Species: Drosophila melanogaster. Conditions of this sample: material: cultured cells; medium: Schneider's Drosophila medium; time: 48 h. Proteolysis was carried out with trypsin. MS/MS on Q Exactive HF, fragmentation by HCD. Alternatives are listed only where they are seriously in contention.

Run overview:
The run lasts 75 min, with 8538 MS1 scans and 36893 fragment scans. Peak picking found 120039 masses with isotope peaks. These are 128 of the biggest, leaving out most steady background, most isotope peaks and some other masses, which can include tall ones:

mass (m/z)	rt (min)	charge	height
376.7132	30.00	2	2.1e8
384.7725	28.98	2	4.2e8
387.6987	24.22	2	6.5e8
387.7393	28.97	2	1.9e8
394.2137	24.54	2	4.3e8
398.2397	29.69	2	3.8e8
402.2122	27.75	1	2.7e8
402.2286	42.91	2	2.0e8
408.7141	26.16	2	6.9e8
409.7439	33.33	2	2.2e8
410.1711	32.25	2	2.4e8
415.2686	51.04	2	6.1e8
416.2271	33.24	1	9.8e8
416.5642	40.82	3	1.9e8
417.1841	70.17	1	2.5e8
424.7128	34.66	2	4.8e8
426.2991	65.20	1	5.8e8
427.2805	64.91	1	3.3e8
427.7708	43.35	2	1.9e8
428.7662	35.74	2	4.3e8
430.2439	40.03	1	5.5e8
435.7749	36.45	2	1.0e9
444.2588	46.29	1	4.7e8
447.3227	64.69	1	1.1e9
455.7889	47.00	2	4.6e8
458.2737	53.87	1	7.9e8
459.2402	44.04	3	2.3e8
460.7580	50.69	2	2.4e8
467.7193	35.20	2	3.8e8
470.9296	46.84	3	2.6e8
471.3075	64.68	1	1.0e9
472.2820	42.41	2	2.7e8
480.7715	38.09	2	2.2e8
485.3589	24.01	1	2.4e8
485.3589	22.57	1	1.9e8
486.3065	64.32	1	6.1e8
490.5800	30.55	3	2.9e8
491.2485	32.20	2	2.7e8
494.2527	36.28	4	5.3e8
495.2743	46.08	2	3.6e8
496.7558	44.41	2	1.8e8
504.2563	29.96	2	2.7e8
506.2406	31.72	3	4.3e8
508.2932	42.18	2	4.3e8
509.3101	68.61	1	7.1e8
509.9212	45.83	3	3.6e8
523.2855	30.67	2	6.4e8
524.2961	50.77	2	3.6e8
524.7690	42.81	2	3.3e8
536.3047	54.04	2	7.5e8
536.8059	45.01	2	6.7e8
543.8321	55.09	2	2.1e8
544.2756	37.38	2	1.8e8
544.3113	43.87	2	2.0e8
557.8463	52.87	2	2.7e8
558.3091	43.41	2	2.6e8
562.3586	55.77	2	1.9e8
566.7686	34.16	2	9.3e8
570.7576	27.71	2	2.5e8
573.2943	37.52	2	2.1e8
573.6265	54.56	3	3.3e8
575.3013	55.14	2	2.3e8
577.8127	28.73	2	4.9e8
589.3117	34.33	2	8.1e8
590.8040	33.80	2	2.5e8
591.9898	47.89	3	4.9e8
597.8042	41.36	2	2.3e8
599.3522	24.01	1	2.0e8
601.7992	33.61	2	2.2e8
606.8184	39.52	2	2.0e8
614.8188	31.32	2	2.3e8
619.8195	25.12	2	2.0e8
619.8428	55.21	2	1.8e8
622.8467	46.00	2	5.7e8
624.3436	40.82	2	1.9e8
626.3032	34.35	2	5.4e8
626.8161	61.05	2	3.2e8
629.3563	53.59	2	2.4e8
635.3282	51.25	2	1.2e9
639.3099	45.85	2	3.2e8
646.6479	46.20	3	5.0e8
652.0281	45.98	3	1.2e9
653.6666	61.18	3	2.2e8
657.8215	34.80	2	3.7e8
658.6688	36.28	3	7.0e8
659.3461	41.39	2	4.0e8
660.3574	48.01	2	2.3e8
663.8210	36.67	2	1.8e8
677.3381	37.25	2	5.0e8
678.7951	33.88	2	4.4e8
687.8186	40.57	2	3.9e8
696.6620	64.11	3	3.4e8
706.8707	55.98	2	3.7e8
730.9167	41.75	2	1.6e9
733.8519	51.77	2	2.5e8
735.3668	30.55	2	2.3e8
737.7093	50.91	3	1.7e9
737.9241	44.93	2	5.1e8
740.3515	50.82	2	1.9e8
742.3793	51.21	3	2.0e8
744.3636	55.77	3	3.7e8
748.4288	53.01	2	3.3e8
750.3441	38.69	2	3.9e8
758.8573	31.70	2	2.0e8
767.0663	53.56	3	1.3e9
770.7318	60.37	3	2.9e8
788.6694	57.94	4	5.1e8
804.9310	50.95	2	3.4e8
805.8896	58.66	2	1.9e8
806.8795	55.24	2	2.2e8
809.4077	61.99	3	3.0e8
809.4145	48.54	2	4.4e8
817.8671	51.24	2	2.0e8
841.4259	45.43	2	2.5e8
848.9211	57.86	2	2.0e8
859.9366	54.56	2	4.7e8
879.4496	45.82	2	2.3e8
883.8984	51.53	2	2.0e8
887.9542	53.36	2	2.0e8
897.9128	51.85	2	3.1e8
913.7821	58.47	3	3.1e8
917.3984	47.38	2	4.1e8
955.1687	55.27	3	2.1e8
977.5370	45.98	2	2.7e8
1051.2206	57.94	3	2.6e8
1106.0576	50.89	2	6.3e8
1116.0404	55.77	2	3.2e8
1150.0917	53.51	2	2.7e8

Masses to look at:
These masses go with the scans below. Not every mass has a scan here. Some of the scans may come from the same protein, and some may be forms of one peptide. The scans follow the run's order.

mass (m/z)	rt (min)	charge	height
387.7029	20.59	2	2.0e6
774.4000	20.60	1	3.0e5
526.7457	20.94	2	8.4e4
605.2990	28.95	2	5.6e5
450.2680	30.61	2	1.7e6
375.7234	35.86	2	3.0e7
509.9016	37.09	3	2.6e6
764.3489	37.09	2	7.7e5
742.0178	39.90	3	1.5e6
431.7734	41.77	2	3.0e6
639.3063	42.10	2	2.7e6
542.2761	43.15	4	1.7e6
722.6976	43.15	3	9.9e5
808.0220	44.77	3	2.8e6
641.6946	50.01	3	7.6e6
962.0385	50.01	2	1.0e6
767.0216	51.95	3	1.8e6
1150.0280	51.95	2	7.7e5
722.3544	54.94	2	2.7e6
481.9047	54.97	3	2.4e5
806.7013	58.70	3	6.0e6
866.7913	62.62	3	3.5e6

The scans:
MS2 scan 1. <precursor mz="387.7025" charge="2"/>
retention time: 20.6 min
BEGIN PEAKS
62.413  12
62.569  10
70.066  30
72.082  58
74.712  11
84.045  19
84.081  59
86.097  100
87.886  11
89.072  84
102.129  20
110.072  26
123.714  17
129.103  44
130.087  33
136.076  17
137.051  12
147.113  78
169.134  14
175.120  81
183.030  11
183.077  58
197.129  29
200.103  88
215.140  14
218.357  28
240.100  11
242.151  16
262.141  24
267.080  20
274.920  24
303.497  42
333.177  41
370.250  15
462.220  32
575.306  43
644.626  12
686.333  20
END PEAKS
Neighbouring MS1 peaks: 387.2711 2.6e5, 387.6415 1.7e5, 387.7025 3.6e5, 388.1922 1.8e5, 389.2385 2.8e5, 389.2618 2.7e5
Possible identities:
* AQIEADK [99%]
Protein: Trifunctional purine biosynthetic protein adenosine-3 (Gart, P00967)
Explained peaks:
m/z 84.045: imm(E-H2O)
m/z 84.081: imm(K-NH3)
m/z 86.097: imm(L/I)
m/z 129.103: y1-H2O
m/z 130.087: y1-NH3
m/z 147.113: y1
m/z 183.077: b2-NH3
m/z 200.103: b2
m/z 242.151: internal-QI
m/z 262.141: y2
m/z 333.177: y3
m/z 462.220: y4
m/z 575.306: y5
m/z 686.333: y6-NH3

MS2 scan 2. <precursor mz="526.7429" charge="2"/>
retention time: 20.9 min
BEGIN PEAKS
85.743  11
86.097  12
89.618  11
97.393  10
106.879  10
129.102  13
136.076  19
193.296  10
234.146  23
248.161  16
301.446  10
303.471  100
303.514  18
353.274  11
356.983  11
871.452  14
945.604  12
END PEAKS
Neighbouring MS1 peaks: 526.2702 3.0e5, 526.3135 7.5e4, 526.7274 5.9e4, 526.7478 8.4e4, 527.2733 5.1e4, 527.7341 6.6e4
Possible identities: not identified

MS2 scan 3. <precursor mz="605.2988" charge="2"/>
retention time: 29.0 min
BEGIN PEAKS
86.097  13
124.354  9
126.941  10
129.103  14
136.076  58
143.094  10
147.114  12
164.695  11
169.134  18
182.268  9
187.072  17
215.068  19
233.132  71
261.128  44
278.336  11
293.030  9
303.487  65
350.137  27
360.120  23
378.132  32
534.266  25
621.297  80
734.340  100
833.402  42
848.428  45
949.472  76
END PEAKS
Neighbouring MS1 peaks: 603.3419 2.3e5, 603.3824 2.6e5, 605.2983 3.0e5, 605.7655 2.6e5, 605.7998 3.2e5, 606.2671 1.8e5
Possible identities:
* M(+15.99)LTNLSGTSNR [90%]
Protein: Uncharacterized protein, isoform A (gh06087, Q86BM0)
Explained peaks:
m/z 86.097: imm(L/I)
m/z 233.132: a2
m/z 261.128: b2
m/z 534.266: y5
m/z 621.297: y6
m/z 848.428: y8
m/z 949.472: y9

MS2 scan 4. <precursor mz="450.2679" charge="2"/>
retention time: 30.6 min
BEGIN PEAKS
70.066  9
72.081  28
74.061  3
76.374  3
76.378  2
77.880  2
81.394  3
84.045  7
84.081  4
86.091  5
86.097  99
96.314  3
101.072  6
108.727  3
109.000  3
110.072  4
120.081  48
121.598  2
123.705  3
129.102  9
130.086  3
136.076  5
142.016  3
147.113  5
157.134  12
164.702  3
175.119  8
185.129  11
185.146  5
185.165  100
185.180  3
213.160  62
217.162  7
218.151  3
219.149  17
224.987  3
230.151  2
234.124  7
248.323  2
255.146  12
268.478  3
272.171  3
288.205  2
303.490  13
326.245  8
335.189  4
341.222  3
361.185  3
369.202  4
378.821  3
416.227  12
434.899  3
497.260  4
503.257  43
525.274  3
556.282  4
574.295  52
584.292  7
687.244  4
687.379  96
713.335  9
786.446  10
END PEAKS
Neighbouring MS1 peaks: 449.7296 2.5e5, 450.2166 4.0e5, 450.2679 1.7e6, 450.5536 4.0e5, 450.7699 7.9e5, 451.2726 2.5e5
Possible identities:
* IVLASGSPR [99%]
Protein: Uncharacterized protein, isoform A (gh06087, Q86BM0)
Explained peaks:
m/z 70.066: imm(P)
m/z 72.081: imm(V)
m/z 86.097: imm(L/I)
m/z 157.134: internal-LA-CO
m/z 175.119: y1
m/z 185.129: internal-LA
m/z 185.165: a2
m/z 213.160: b2
m/z 255.146: y2-NH3
m/z 272.171: y2
m/z 326.245: b3
m/z 335.189: y7-H2O++
m/z 416.227: y4
m/z 503.257: y5
m/z 556.282: y6-H2O
m/z 574.295: y6
m/z 687.379: y7
m/z 786.446: y8

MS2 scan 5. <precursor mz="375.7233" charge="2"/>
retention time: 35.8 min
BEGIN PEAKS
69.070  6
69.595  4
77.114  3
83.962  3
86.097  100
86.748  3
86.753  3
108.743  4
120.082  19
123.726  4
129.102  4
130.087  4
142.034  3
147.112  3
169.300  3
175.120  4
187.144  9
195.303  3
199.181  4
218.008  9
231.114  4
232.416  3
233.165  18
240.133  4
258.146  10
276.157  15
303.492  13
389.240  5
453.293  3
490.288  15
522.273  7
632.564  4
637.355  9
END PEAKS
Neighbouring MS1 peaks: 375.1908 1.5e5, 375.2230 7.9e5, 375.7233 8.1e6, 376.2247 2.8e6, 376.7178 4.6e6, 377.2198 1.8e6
Possible identities: unidentified

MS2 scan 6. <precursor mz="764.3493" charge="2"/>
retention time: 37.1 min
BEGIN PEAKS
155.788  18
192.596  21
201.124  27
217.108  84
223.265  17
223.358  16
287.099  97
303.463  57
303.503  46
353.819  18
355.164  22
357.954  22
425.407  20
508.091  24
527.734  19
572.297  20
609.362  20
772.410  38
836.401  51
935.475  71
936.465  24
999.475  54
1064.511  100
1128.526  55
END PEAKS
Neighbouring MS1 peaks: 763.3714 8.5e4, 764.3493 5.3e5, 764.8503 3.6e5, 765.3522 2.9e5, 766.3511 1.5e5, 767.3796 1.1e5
Possible identities:
* GNDIEYYTIHM(+15.99)R [90%]
Protein: Glorund, isoform D (glo, A0ACD4DAT6)
Explained peaks:
m/z 287.099: b3
m/z 572.297: y4
m/z 772.410: y6-CH4SO
m/z 836.401: y6
m/z 935.475: y7-CH4SO
m/z 999.475: y7
m/z 1064.511: y8-CH4SO
m/z 1128.526: y8

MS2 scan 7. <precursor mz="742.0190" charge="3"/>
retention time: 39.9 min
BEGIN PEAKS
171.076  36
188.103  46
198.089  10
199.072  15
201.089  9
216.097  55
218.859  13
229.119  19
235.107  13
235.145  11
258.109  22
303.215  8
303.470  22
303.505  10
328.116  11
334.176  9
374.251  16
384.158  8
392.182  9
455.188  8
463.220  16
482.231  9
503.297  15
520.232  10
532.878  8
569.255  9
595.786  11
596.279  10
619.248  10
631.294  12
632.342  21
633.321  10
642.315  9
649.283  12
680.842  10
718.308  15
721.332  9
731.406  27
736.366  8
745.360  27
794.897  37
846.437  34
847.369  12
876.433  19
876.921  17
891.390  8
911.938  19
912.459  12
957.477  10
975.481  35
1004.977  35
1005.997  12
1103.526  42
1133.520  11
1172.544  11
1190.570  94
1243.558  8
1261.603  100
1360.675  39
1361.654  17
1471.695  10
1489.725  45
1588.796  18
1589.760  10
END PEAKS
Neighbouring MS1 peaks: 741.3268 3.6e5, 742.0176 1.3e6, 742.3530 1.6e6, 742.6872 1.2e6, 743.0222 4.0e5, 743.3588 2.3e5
Possible identities:
* NTGEAYVEVASQEDVEEARK [99%]
Protein: Glorund, isoform D (glo, A0ACD4DAT6)
Explained peaks:
m/z 188.103: a2
m/z 198.089: b2-H2O
m/z 199.072: b2-NH3
m/z 201.089: internal-EA
m/z 216.097: b2
m/z 229.119: internal-VE
m/z 235.107: internal-AY
m/z 258.109: internal-QE
m/z 303.215: y2
m/z 334.176: internal-AYV
m/z 374.251: y3
m/z 384.158: b4-H2O
m/z 392.182: internal-YVE
m/z 455.188: b5-H2O
m/z 463.220: internal-EAYV
m/z 503.297: y4
m/z 595.786: y10++
m/z 619.248: b6-NH3
m/z 631.294: y11++
m/z 632.342: y5
m/z 680.842: y12++
m/z 718.308: b7-NH3
m/z 731.406: y6
m/z 736.366: y13-H2O++
m/z 745.360: y13++
m/z 794.897: y14++
m/z 846.437: y7
m/z 876.433: y15++
m/z 911.938: y16++
m/z 957.477: y8-H2O
m/z 975.481: y8
m/z 1004.977: y18++
m/z 1103.526: y9
m/z 1172.544: y10-H2O
m/z 1190.570: y10
m/z 1261.603: y11
m/z 1360.675: y12
m/z 1471.695: y13-H2O
m/z 1489.725: y13
m/z 1588.796: y14

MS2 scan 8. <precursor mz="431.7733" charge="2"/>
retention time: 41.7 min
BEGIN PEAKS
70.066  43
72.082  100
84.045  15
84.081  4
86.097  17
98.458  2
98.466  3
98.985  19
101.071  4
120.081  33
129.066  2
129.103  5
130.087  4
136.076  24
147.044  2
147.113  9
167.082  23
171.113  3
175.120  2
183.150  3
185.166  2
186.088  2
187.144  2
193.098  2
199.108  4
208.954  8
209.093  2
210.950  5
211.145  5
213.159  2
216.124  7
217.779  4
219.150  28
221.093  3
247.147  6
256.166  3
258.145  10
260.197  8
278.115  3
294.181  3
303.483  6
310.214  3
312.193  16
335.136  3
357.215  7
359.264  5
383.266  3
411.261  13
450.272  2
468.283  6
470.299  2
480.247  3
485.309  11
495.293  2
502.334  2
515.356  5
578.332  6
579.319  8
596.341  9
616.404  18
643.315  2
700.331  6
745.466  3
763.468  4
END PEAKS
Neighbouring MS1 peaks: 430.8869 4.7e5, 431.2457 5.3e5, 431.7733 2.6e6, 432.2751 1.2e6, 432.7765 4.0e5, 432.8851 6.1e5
Possible identities:
* VFTGVVLK [99%]
Protein: Uncharacterized protein, isoform A (gh06087, Q86BM0)
Explained peaks:
m/z 72.082: imm(V)
m/z 84.081: imm(K-NH3)
m/z 86.097: imm(L/I)
m/z 120.081: imm(F)
m/z 129.103: y1-H2O
m/z 130.087: y1-NH3
m/z 147.113: y1
m/z 185.166: internal-VL-CO
m/z 213.159: internal-VL
m/z 219.150: a2
m/z 247.147: b2
m/z 256.166: internal-GVV
m/z 258.145: internal-TGV
m/z 260.197: y2
m/z 357.215: internal-TGVV
m/z 359.264: y3
m/z 515.356: y5
m/z 616.404: y6
m/z 745.466: y7-H2O
m/z 763.468: y7

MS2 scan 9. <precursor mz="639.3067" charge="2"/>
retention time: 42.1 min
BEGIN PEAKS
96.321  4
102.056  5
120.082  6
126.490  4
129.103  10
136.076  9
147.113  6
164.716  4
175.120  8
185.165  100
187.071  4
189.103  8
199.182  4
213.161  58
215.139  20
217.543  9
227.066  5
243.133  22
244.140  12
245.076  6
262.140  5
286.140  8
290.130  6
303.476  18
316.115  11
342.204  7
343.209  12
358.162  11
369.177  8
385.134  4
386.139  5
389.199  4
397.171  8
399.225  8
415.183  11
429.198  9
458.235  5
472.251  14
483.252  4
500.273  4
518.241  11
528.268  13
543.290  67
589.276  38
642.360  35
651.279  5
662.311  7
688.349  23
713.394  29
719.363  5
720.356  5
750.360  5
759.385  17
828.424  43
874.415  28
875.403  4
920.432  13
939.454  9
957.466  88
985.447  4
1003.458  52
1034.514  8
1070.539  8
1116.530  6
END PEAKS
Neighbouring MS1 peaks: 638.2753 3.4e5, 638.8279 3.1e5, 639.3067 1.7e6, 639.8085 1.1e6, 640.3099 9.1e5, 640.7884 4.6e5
Possible identities:
* ELDAVAC[+58.0055]KENK [55%]
Protein: Toucan protein (toc, O46112), if the peptide is right
Explained peaks:
m/z 102.056: a1
m/z 129.103: y1-H2O
m/z 147.113: y1
m/z 215.139: a2
m/z 243.133: b2
m/z 358.162: b3
m/z 429.198: b4
m/z 500.273: a5
m/z 518.241: y9++
m/z 528.268: b5

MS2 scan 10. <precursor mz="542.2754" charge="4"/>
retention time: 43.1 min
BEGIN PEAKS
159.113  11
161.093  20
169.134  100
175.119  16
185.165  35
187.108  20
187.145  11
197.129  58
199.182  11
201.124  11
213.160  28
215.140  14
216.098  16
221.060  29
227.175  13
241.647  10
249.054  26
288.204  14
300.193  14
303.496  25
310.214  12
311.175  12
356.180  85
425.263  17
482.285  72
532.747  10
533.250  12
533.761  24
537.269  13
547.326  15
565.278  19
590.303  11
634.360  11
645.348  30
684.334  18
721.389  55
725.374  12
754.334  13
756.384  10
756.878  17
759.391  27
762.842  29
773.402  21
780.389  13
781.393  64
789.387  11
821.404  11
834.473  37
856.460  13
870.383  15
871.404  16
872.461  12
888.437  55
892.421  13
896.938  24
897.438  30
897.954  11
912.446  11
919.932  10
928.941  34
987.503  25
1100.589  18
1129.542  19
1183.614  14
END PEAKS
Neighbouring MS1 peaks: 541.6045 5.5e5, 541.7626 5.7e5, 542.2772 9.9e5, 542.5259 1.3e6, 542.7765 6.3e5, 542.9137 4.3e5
Possible identities:
* PVISQEAGHM(+15.99)LVENYGHLR [98%]
Protein: DNA replication licensing factor Mcm6 (Mcm6, Q9V461)
Explained peaks:
m/z 169.134: a2
m/z 175.119: y1
m/z 185.165: internal-VI-CO
m/z 197.129: b2
m/z 201.124: internal-IS
m/z 213.160: internal-VI
m/z 216.098: internal-SQ
m/z 241.647: y4++
m/z 288.204: y2
m/z 300.193: internal-VIS
m/z 310.214: b3
m/z 425.263: y3
m/z 482.285: y4
m/z 533.761: b10++
m/z 590.303: b11++
m/z 645.348: y5
m/z 684.334: y11-NH3++
m/z 756.878: y13++
m/z 759.391: y6
m/z 821.404: y14++
m/z 888.437: y7
m/z 896.938: y16-CH4SO++
m/z 897.438: y16-CH4SO++ isotope
m/z 919.932: y16-H2O++
m/z 928.941: y16++
m/z 987.503: y8
m/z 1100.589: y9

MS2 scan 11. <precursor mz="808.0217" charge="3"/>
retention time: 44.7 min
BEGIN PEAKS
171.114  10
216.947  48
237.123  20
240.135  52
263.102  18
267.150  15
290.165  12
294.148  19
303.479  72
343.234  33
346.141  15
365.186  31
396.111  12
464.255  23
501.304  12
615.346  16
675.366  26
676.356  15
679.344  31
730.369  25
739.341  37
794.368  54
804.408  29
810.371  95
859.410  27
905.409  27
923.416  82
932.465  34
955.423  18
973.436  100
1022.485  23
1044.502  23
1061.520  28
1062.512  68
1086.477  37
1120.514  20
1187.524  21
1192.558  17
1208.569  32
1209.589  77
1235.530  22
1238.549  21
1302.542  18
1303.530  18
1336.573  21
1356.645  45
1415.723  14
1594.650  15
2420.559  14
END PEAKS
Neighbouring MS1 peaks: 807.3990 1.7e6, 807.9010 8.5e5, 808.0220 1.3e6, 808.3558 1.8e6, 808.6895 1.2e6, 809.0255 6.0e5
Possible identities:
* GLHSGTADAYFDTYEDSQVAM(+15.99)K [99%]
Protein: Glorund, isoform D (glo, A0ACD4DAT6)
Explained peaks:
m/z 171.114: b2
m/z 263.102: internal-FD
m/z 290.165: b3-H2O
m/z 294.148: y2
m/z 365.186: y3
m/z 464.255: y4
m/z 615.346: y6-CH4SO
m/z 679.344: y6
m/z 730.369: y7-CH4SO
m/z 739.341: b8
m/z 794.368: y7
m/z 810.371: b9
m/z 859.410: y8-CH4SO
m/z 905.409: y8-H2O
m/z 923.416: y8
m/z 955.423: b10-H2O
m/z 973.436: b10
m/z 1022.485: y9-CH4SO
m/z 1086.477: y9
m/z 1120.514: b11
m/z 1187.524: y10
m/z 1235.530: b12
m/z 1238.549: y11-CH4SO
m/z 1302.542: y11
m/z 1336.573: b13
m/z 1594.650: y13-H2O
Likely co-fragmented peptide: GTVFFEQESSGTPVK (2+), giving y3 343.234, y5 501.304, y7 675.366, y8 804.408, y9 932.465

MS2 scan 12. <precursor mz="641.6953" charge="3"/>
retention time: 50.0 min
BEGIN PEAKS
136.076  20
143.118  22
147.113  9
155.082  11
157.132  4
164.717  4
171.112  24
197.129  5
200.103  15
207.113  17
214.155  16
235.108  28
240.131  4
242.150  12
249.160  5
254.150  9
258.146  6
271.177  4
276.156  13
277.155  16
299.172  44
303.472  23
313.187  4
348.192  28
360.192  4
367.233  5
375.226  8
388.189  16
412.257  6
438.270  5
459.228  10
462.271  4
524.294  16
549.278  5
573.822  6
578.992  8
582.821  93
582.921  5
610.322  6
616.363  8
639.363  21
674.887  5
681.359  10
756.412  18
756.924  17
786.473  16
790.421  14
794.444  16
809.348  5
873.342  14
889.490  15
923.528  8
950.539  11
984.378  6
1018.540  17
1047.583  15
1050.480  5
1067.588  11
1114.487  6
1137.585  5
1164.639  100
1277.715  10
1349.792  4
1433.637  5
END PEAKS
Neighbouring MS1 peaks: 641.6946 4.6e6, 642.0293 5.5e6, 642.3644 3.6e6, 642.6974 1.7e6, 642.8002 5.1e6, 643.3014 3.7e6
Possible identities:
* VAQIYALPGSHGIQLVEK [99%]
Protein: Trifunctional purine biosynthetic protein adenosine-3 (Gart, P00967)
Explained peaks:
m/z 136.076: imm(Y)
m/z 143.118: a2
m/z 147.113: y1
m/z 155.082: internal-PG
m/z 171.112: b2
m/z 200.103: internal-AQ
m/z 207.113: internal-YA-CO
m/z 214.155: internal-QI-CO
m/z 235.108: internal-YA
m/z 242.150: internal-QI
m/z 249.160: internal-IY-CO
m/z 258.146: y2-H2O
m/z 271.177: a3
m/z 276.156: y2
m/z 277.155: internal-IY
m/z 299.172: b3
m/z 313.187: internal-AQI
m/z 348.192: internal-IYA
m/z 375.226: y3
m/z 412.257: b4
m/z 462.271: y8++
m/z 549.278: internal-PGSHGI
m/z 573.822: y11-H2O++
m/z 582.821: y11++
m/z 616.363: y5
m/z 639.363: y12++
m/z 674.887: y13++
m/z 756.412: y14++
m/z 786.473: y7
m/z 923.528: y8
m/z 1067.588: y10
m/z 1137.585: b11
m/z 1164.639: y11
m/z 1277.715: y12

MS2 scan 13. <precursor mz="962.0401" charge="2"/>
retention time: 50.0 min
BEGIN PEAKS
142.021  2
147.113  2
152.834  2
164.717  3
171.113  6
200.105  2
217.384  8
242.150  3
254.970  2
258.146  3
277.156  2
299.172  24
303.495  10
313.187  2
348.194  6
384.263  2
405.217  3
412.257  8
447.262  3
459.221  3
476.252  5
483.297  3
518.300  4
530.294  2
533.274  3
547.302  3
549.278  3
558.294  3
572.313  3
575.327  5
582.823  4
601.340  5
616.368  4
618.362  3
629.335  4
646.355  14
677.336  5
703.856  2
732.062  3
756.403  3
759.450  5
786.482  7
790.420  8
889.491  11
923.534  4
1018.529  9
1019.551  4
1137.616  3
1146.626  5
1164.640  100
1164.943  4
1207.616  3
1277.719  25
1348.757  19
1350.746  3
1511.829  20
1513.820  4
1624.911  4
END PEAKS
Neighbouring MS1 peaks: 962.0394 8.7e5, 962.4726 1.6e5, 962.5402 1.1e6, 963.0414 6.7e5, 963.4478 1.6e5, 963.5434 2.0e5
The same neutral mass as scan 12, in a different charge state and at about the same time. The peaks in common include scan 12's b4, y1, y5, y7, y8, y11, y11++ and y12.
Possible identities:
* VAQIYALPGSHGIQLVEK [99%]
Protein: Trifunctional purine biosynthetic protein adenosine-3 (Gart, P00967)
Explained peaks:
m/z 147.113: y1
m/z 171.113: b2
m/z 200.105: internal-AQ
m/z 242.150: internal-QI
m/z 258.146: y2-H2O
m/z 277.156: internal-IY
m/z 299.172: b3
m/z 313.187: internal-AQI
m/z 348.194: internal-IYA
m/z 384.263: a4
m/z 405.217: internal-QIY
m/z 412.257: b4
m/z 476.252: internal-AQIY
m/z 549.278: internal-PGSHGI
m/z 558.294: b5-NH3
m/z 575.327: b5
m/z 582.823: y11++
m/z 616.368: y5
m/z 618.362: a6
m/z 629.335: b6-NH3
m/z 646.355: b6
m/z 759.450: b7
m/z 786.482: y7
m/z 923.534: y8
m/z 1137.616: b11
m/z 1146.626: y11-H2O
m/z 1164.640: y11
m/z 1277.719: y12
m/z 1348.757: y13
m/z 1511.829: y14
m/z 1624.911: y15

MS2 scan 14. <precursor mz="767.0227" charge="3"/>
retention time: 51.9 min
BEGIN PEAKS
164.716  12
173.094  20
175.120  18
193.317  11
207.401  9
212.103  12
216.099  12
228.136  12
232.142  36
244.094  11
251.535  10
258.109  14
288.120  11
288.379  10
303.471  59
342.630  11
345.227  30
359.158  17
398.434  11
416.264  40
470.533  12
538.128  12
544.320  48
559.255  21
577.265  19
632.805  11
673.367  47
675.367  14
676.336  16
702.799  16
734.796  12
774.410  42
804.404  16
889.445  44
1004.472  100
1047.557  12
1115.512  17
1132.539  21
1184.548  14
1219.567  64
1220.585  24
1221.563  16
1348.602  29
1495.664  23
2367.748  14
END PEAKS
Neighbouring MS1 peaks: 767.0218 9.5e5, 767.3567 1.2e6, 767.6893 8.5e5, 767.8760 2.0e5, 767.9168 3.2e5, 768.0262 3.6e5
Possible identities:
* ATGEAFVQFESQDDTEQALGR [99%]
Protein: Glorund, isoform D (glo, A0ACD4DAT6)
Explained peaks:
m/z 173.094: b2
m/z 175.120: y1
m/z 212.103: b3-H2O
m/z 216.099: internal-SQ
m/z 228.136: internal-VQ
m/z 232.142: y2
m/z 244.094: internal-QD
m/z 258.109: internal-EQ
m/z 288.120: internal-TGE
m/z 345.227: y3
m/z 359.158: b4
m/z 416.264: y4
m/z 544.320: y5
m/z 559.255: b6-H2O
m/z 577.265: b6
m/z 673.367: y6
m/z 676.336: b7
m/z 774.410: y7
m/z 804.404: b8
m/z 889.445: y8
m/z 1004.472: y9
m/z 1115.512: y10-NH3
m/z 1132.539: y10
m/z 1219.567: y11
m/z 1348.602: y12
m/z 1495.664: y13

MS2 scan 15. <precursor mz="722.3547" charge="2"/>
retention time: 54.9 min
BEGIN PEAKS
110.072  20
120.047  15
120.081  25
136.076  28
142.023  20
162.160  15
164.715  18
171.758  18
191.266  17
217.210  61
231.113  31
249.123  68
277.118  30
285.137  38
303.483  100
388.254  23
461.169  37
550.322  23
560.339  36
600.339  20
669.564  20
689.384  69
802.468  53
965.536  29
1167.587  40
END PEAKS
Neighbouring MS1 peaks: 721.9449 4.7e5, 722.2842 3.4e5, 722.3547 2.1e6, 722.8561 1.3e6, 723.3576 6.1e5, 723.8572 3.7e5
Possible identities:
* EFSDYIEATALGK [99%]
Protein: Uncharacterized protein, isoform A (gh06087, Q86BM0)
Explained peaks:
m/z 120.081: imm(F)
m/z 136.076: imm(Y)
m/z 249.123: a2
m/z 277.118: b2
m/z 388.254: y4
m/z 461.169: b4-H2O
m/z 560.339: y6
m/z 689.384: y7
m/z 802.468: y8
m/z 965.536: y9
m/z 1167.587: y11

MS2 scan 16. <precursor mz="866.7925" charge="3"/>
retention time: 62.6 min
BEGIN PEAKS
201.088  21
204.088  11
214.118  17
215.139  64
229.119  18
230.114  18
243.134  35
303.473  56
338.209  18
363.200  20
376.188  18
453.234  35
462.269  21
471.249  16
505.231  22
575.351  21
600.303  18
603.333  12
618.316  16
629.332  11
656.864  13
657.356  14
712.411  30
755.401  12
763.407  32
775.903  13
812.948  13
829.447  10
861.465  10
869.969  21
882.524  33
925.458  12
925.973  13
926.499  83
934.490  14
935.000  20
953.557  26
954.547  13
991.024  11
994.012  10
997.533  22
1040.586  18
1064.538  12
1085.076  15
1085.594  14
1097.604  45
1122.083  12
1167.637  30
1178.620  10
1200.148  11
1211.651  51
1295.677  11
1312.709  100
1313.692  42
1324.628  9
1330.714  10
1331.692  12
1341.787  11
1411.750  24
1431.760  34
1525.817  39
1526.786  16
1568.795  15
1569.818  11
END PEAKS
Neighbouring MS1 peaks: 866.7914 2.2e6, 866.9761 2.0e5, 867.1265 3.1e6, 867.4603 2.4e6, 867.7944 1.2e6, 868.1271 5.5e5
Possible identities:
* EILDFLENVNVTNGSAGIHLVTSR [99%]
Protein: Glorund, isoform D (glo, A0ACD4DAT6)
Explained peaks:
m/z 214.118: internal-NV
m/z 215.139: a2
m/z 229.119: internal-LD
m/z 243.134: b2
m/z 338.209: b3-H2O
m/z 363.200: y3
m/z 376.188: internal-LDF
m/z 453.234: b4-H2O
m/z 462.269: y4
m/z 471.249: b4
m/z 505.231: internal-DFLE
m/z 575.351: y5
m/z 600.303: b5-H2O
m/z 618.316: b5
m/z 656.864: y13++
m/z 712.411: y6
m/z 763.407: y15++
m/z 812.948: y16++
m/z 861.465: y17-NH3++
m/z 869.969: y17++
m/z 882.524: y8
m/z 925.973: y18-NH3++
m/z 934.490: y18++
m/z 935.000: y18++ isotope
m/z 953.557: y9
m/z 991.024: y19++
m/z 1040.586: y10
m/z 1097.604: y11
m/z 1122.083: y21++
m/z 1178.620: y22++
m/z 1211.651: y12
m/z 1295.677: y13-NH3
m/z 1312.709: y13
m/z 1411.750: y14
m/z 1525.817: y15

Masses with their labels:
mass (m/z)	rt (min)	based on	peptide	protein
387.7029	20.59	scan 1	AQIEADK	Gart
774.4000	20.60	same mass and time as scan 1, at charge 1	AQIEADK	Gart
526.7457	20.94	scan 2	unknown	-
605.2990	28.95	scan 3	M(+15.99)LTNLSGTSNR	Uncharacterized protein, isoform A (Q86BM0)
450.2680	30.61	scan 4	IVLASGSPR	Uncharacterized protein, isoform A (Q86BM0)
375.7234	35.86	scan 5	unknown	-
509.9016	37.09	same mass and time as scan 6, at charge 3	GNDIEYYTIHM(+15.99)R	glo
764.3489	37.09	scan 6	GNDIEYYTIHM(+15.99)R	glo
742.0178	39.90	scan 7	NTGEAYVEVASQEDVEEARK	glo
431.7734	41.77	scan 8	VFTGVVLK	Uncharacterized protein, isoform A (Q86BM0)
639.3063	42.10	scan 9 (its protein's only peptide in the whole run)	ELDAVAC[+58.0055]KENK (uncertain)	toc, if the peptide is right (rests on one peptide)
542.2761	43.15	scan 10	PVISQEAGHM(+15.99)LVENYGHLR	Mcm6
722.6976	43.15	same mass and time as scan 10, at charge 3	PVISQEAGHM(+15.99)LVENYGHLR	Mcm6
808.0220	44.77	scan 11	GLHSGTADAYFDTYEDSQVAM(+15.99)K	glo
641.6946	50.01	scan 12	VAQIYALPGSHGIQLVEK	Gart
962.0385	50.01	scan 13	VAQIYALPGSHGIQLVEK	Gart
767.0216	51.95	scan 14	ATGEAFVQFESQDDTEQALGR	glo
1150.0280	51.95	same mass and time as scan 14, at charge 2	ATGEAFVQFESQDDTEQALGR	glo
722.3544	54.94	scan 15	EFSDYIEATALGK	Uncharacterized protein, isoform A (Q86BM0)
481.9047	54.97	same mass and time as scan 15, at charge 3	EFSDYIEATALGK	Uncharacterized protein, isoform A (Q86BM0)
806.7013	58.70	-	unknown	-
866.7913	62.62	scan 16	EILDFLENVNVTNGSAGIHLVTSR	glo

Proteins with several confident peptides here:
- Scans 1, 12 and 13: 2 peptides of Trifunctional purine biosynthetic protein adenosine-3 (Gart, P00967). These scans cover residues 27-44 and 104-110 of its 1353 residues.
- Scans 3, 4, 8 and 15: 4 peptides of Uncharacterized protein, isoform A (gh06087, Q86BM0). These scans cover residues 14-22, 52-64 and 109-127 of its 209 residues.
- Scans 6, 7, 11, 14 and 16: 5 peptides of Glorund, isoform D (glo, A0ACD4DAT6). These scans cover residues 64-87, 92-111, 188-208, 475-486 and 517-538 of its 586 residues.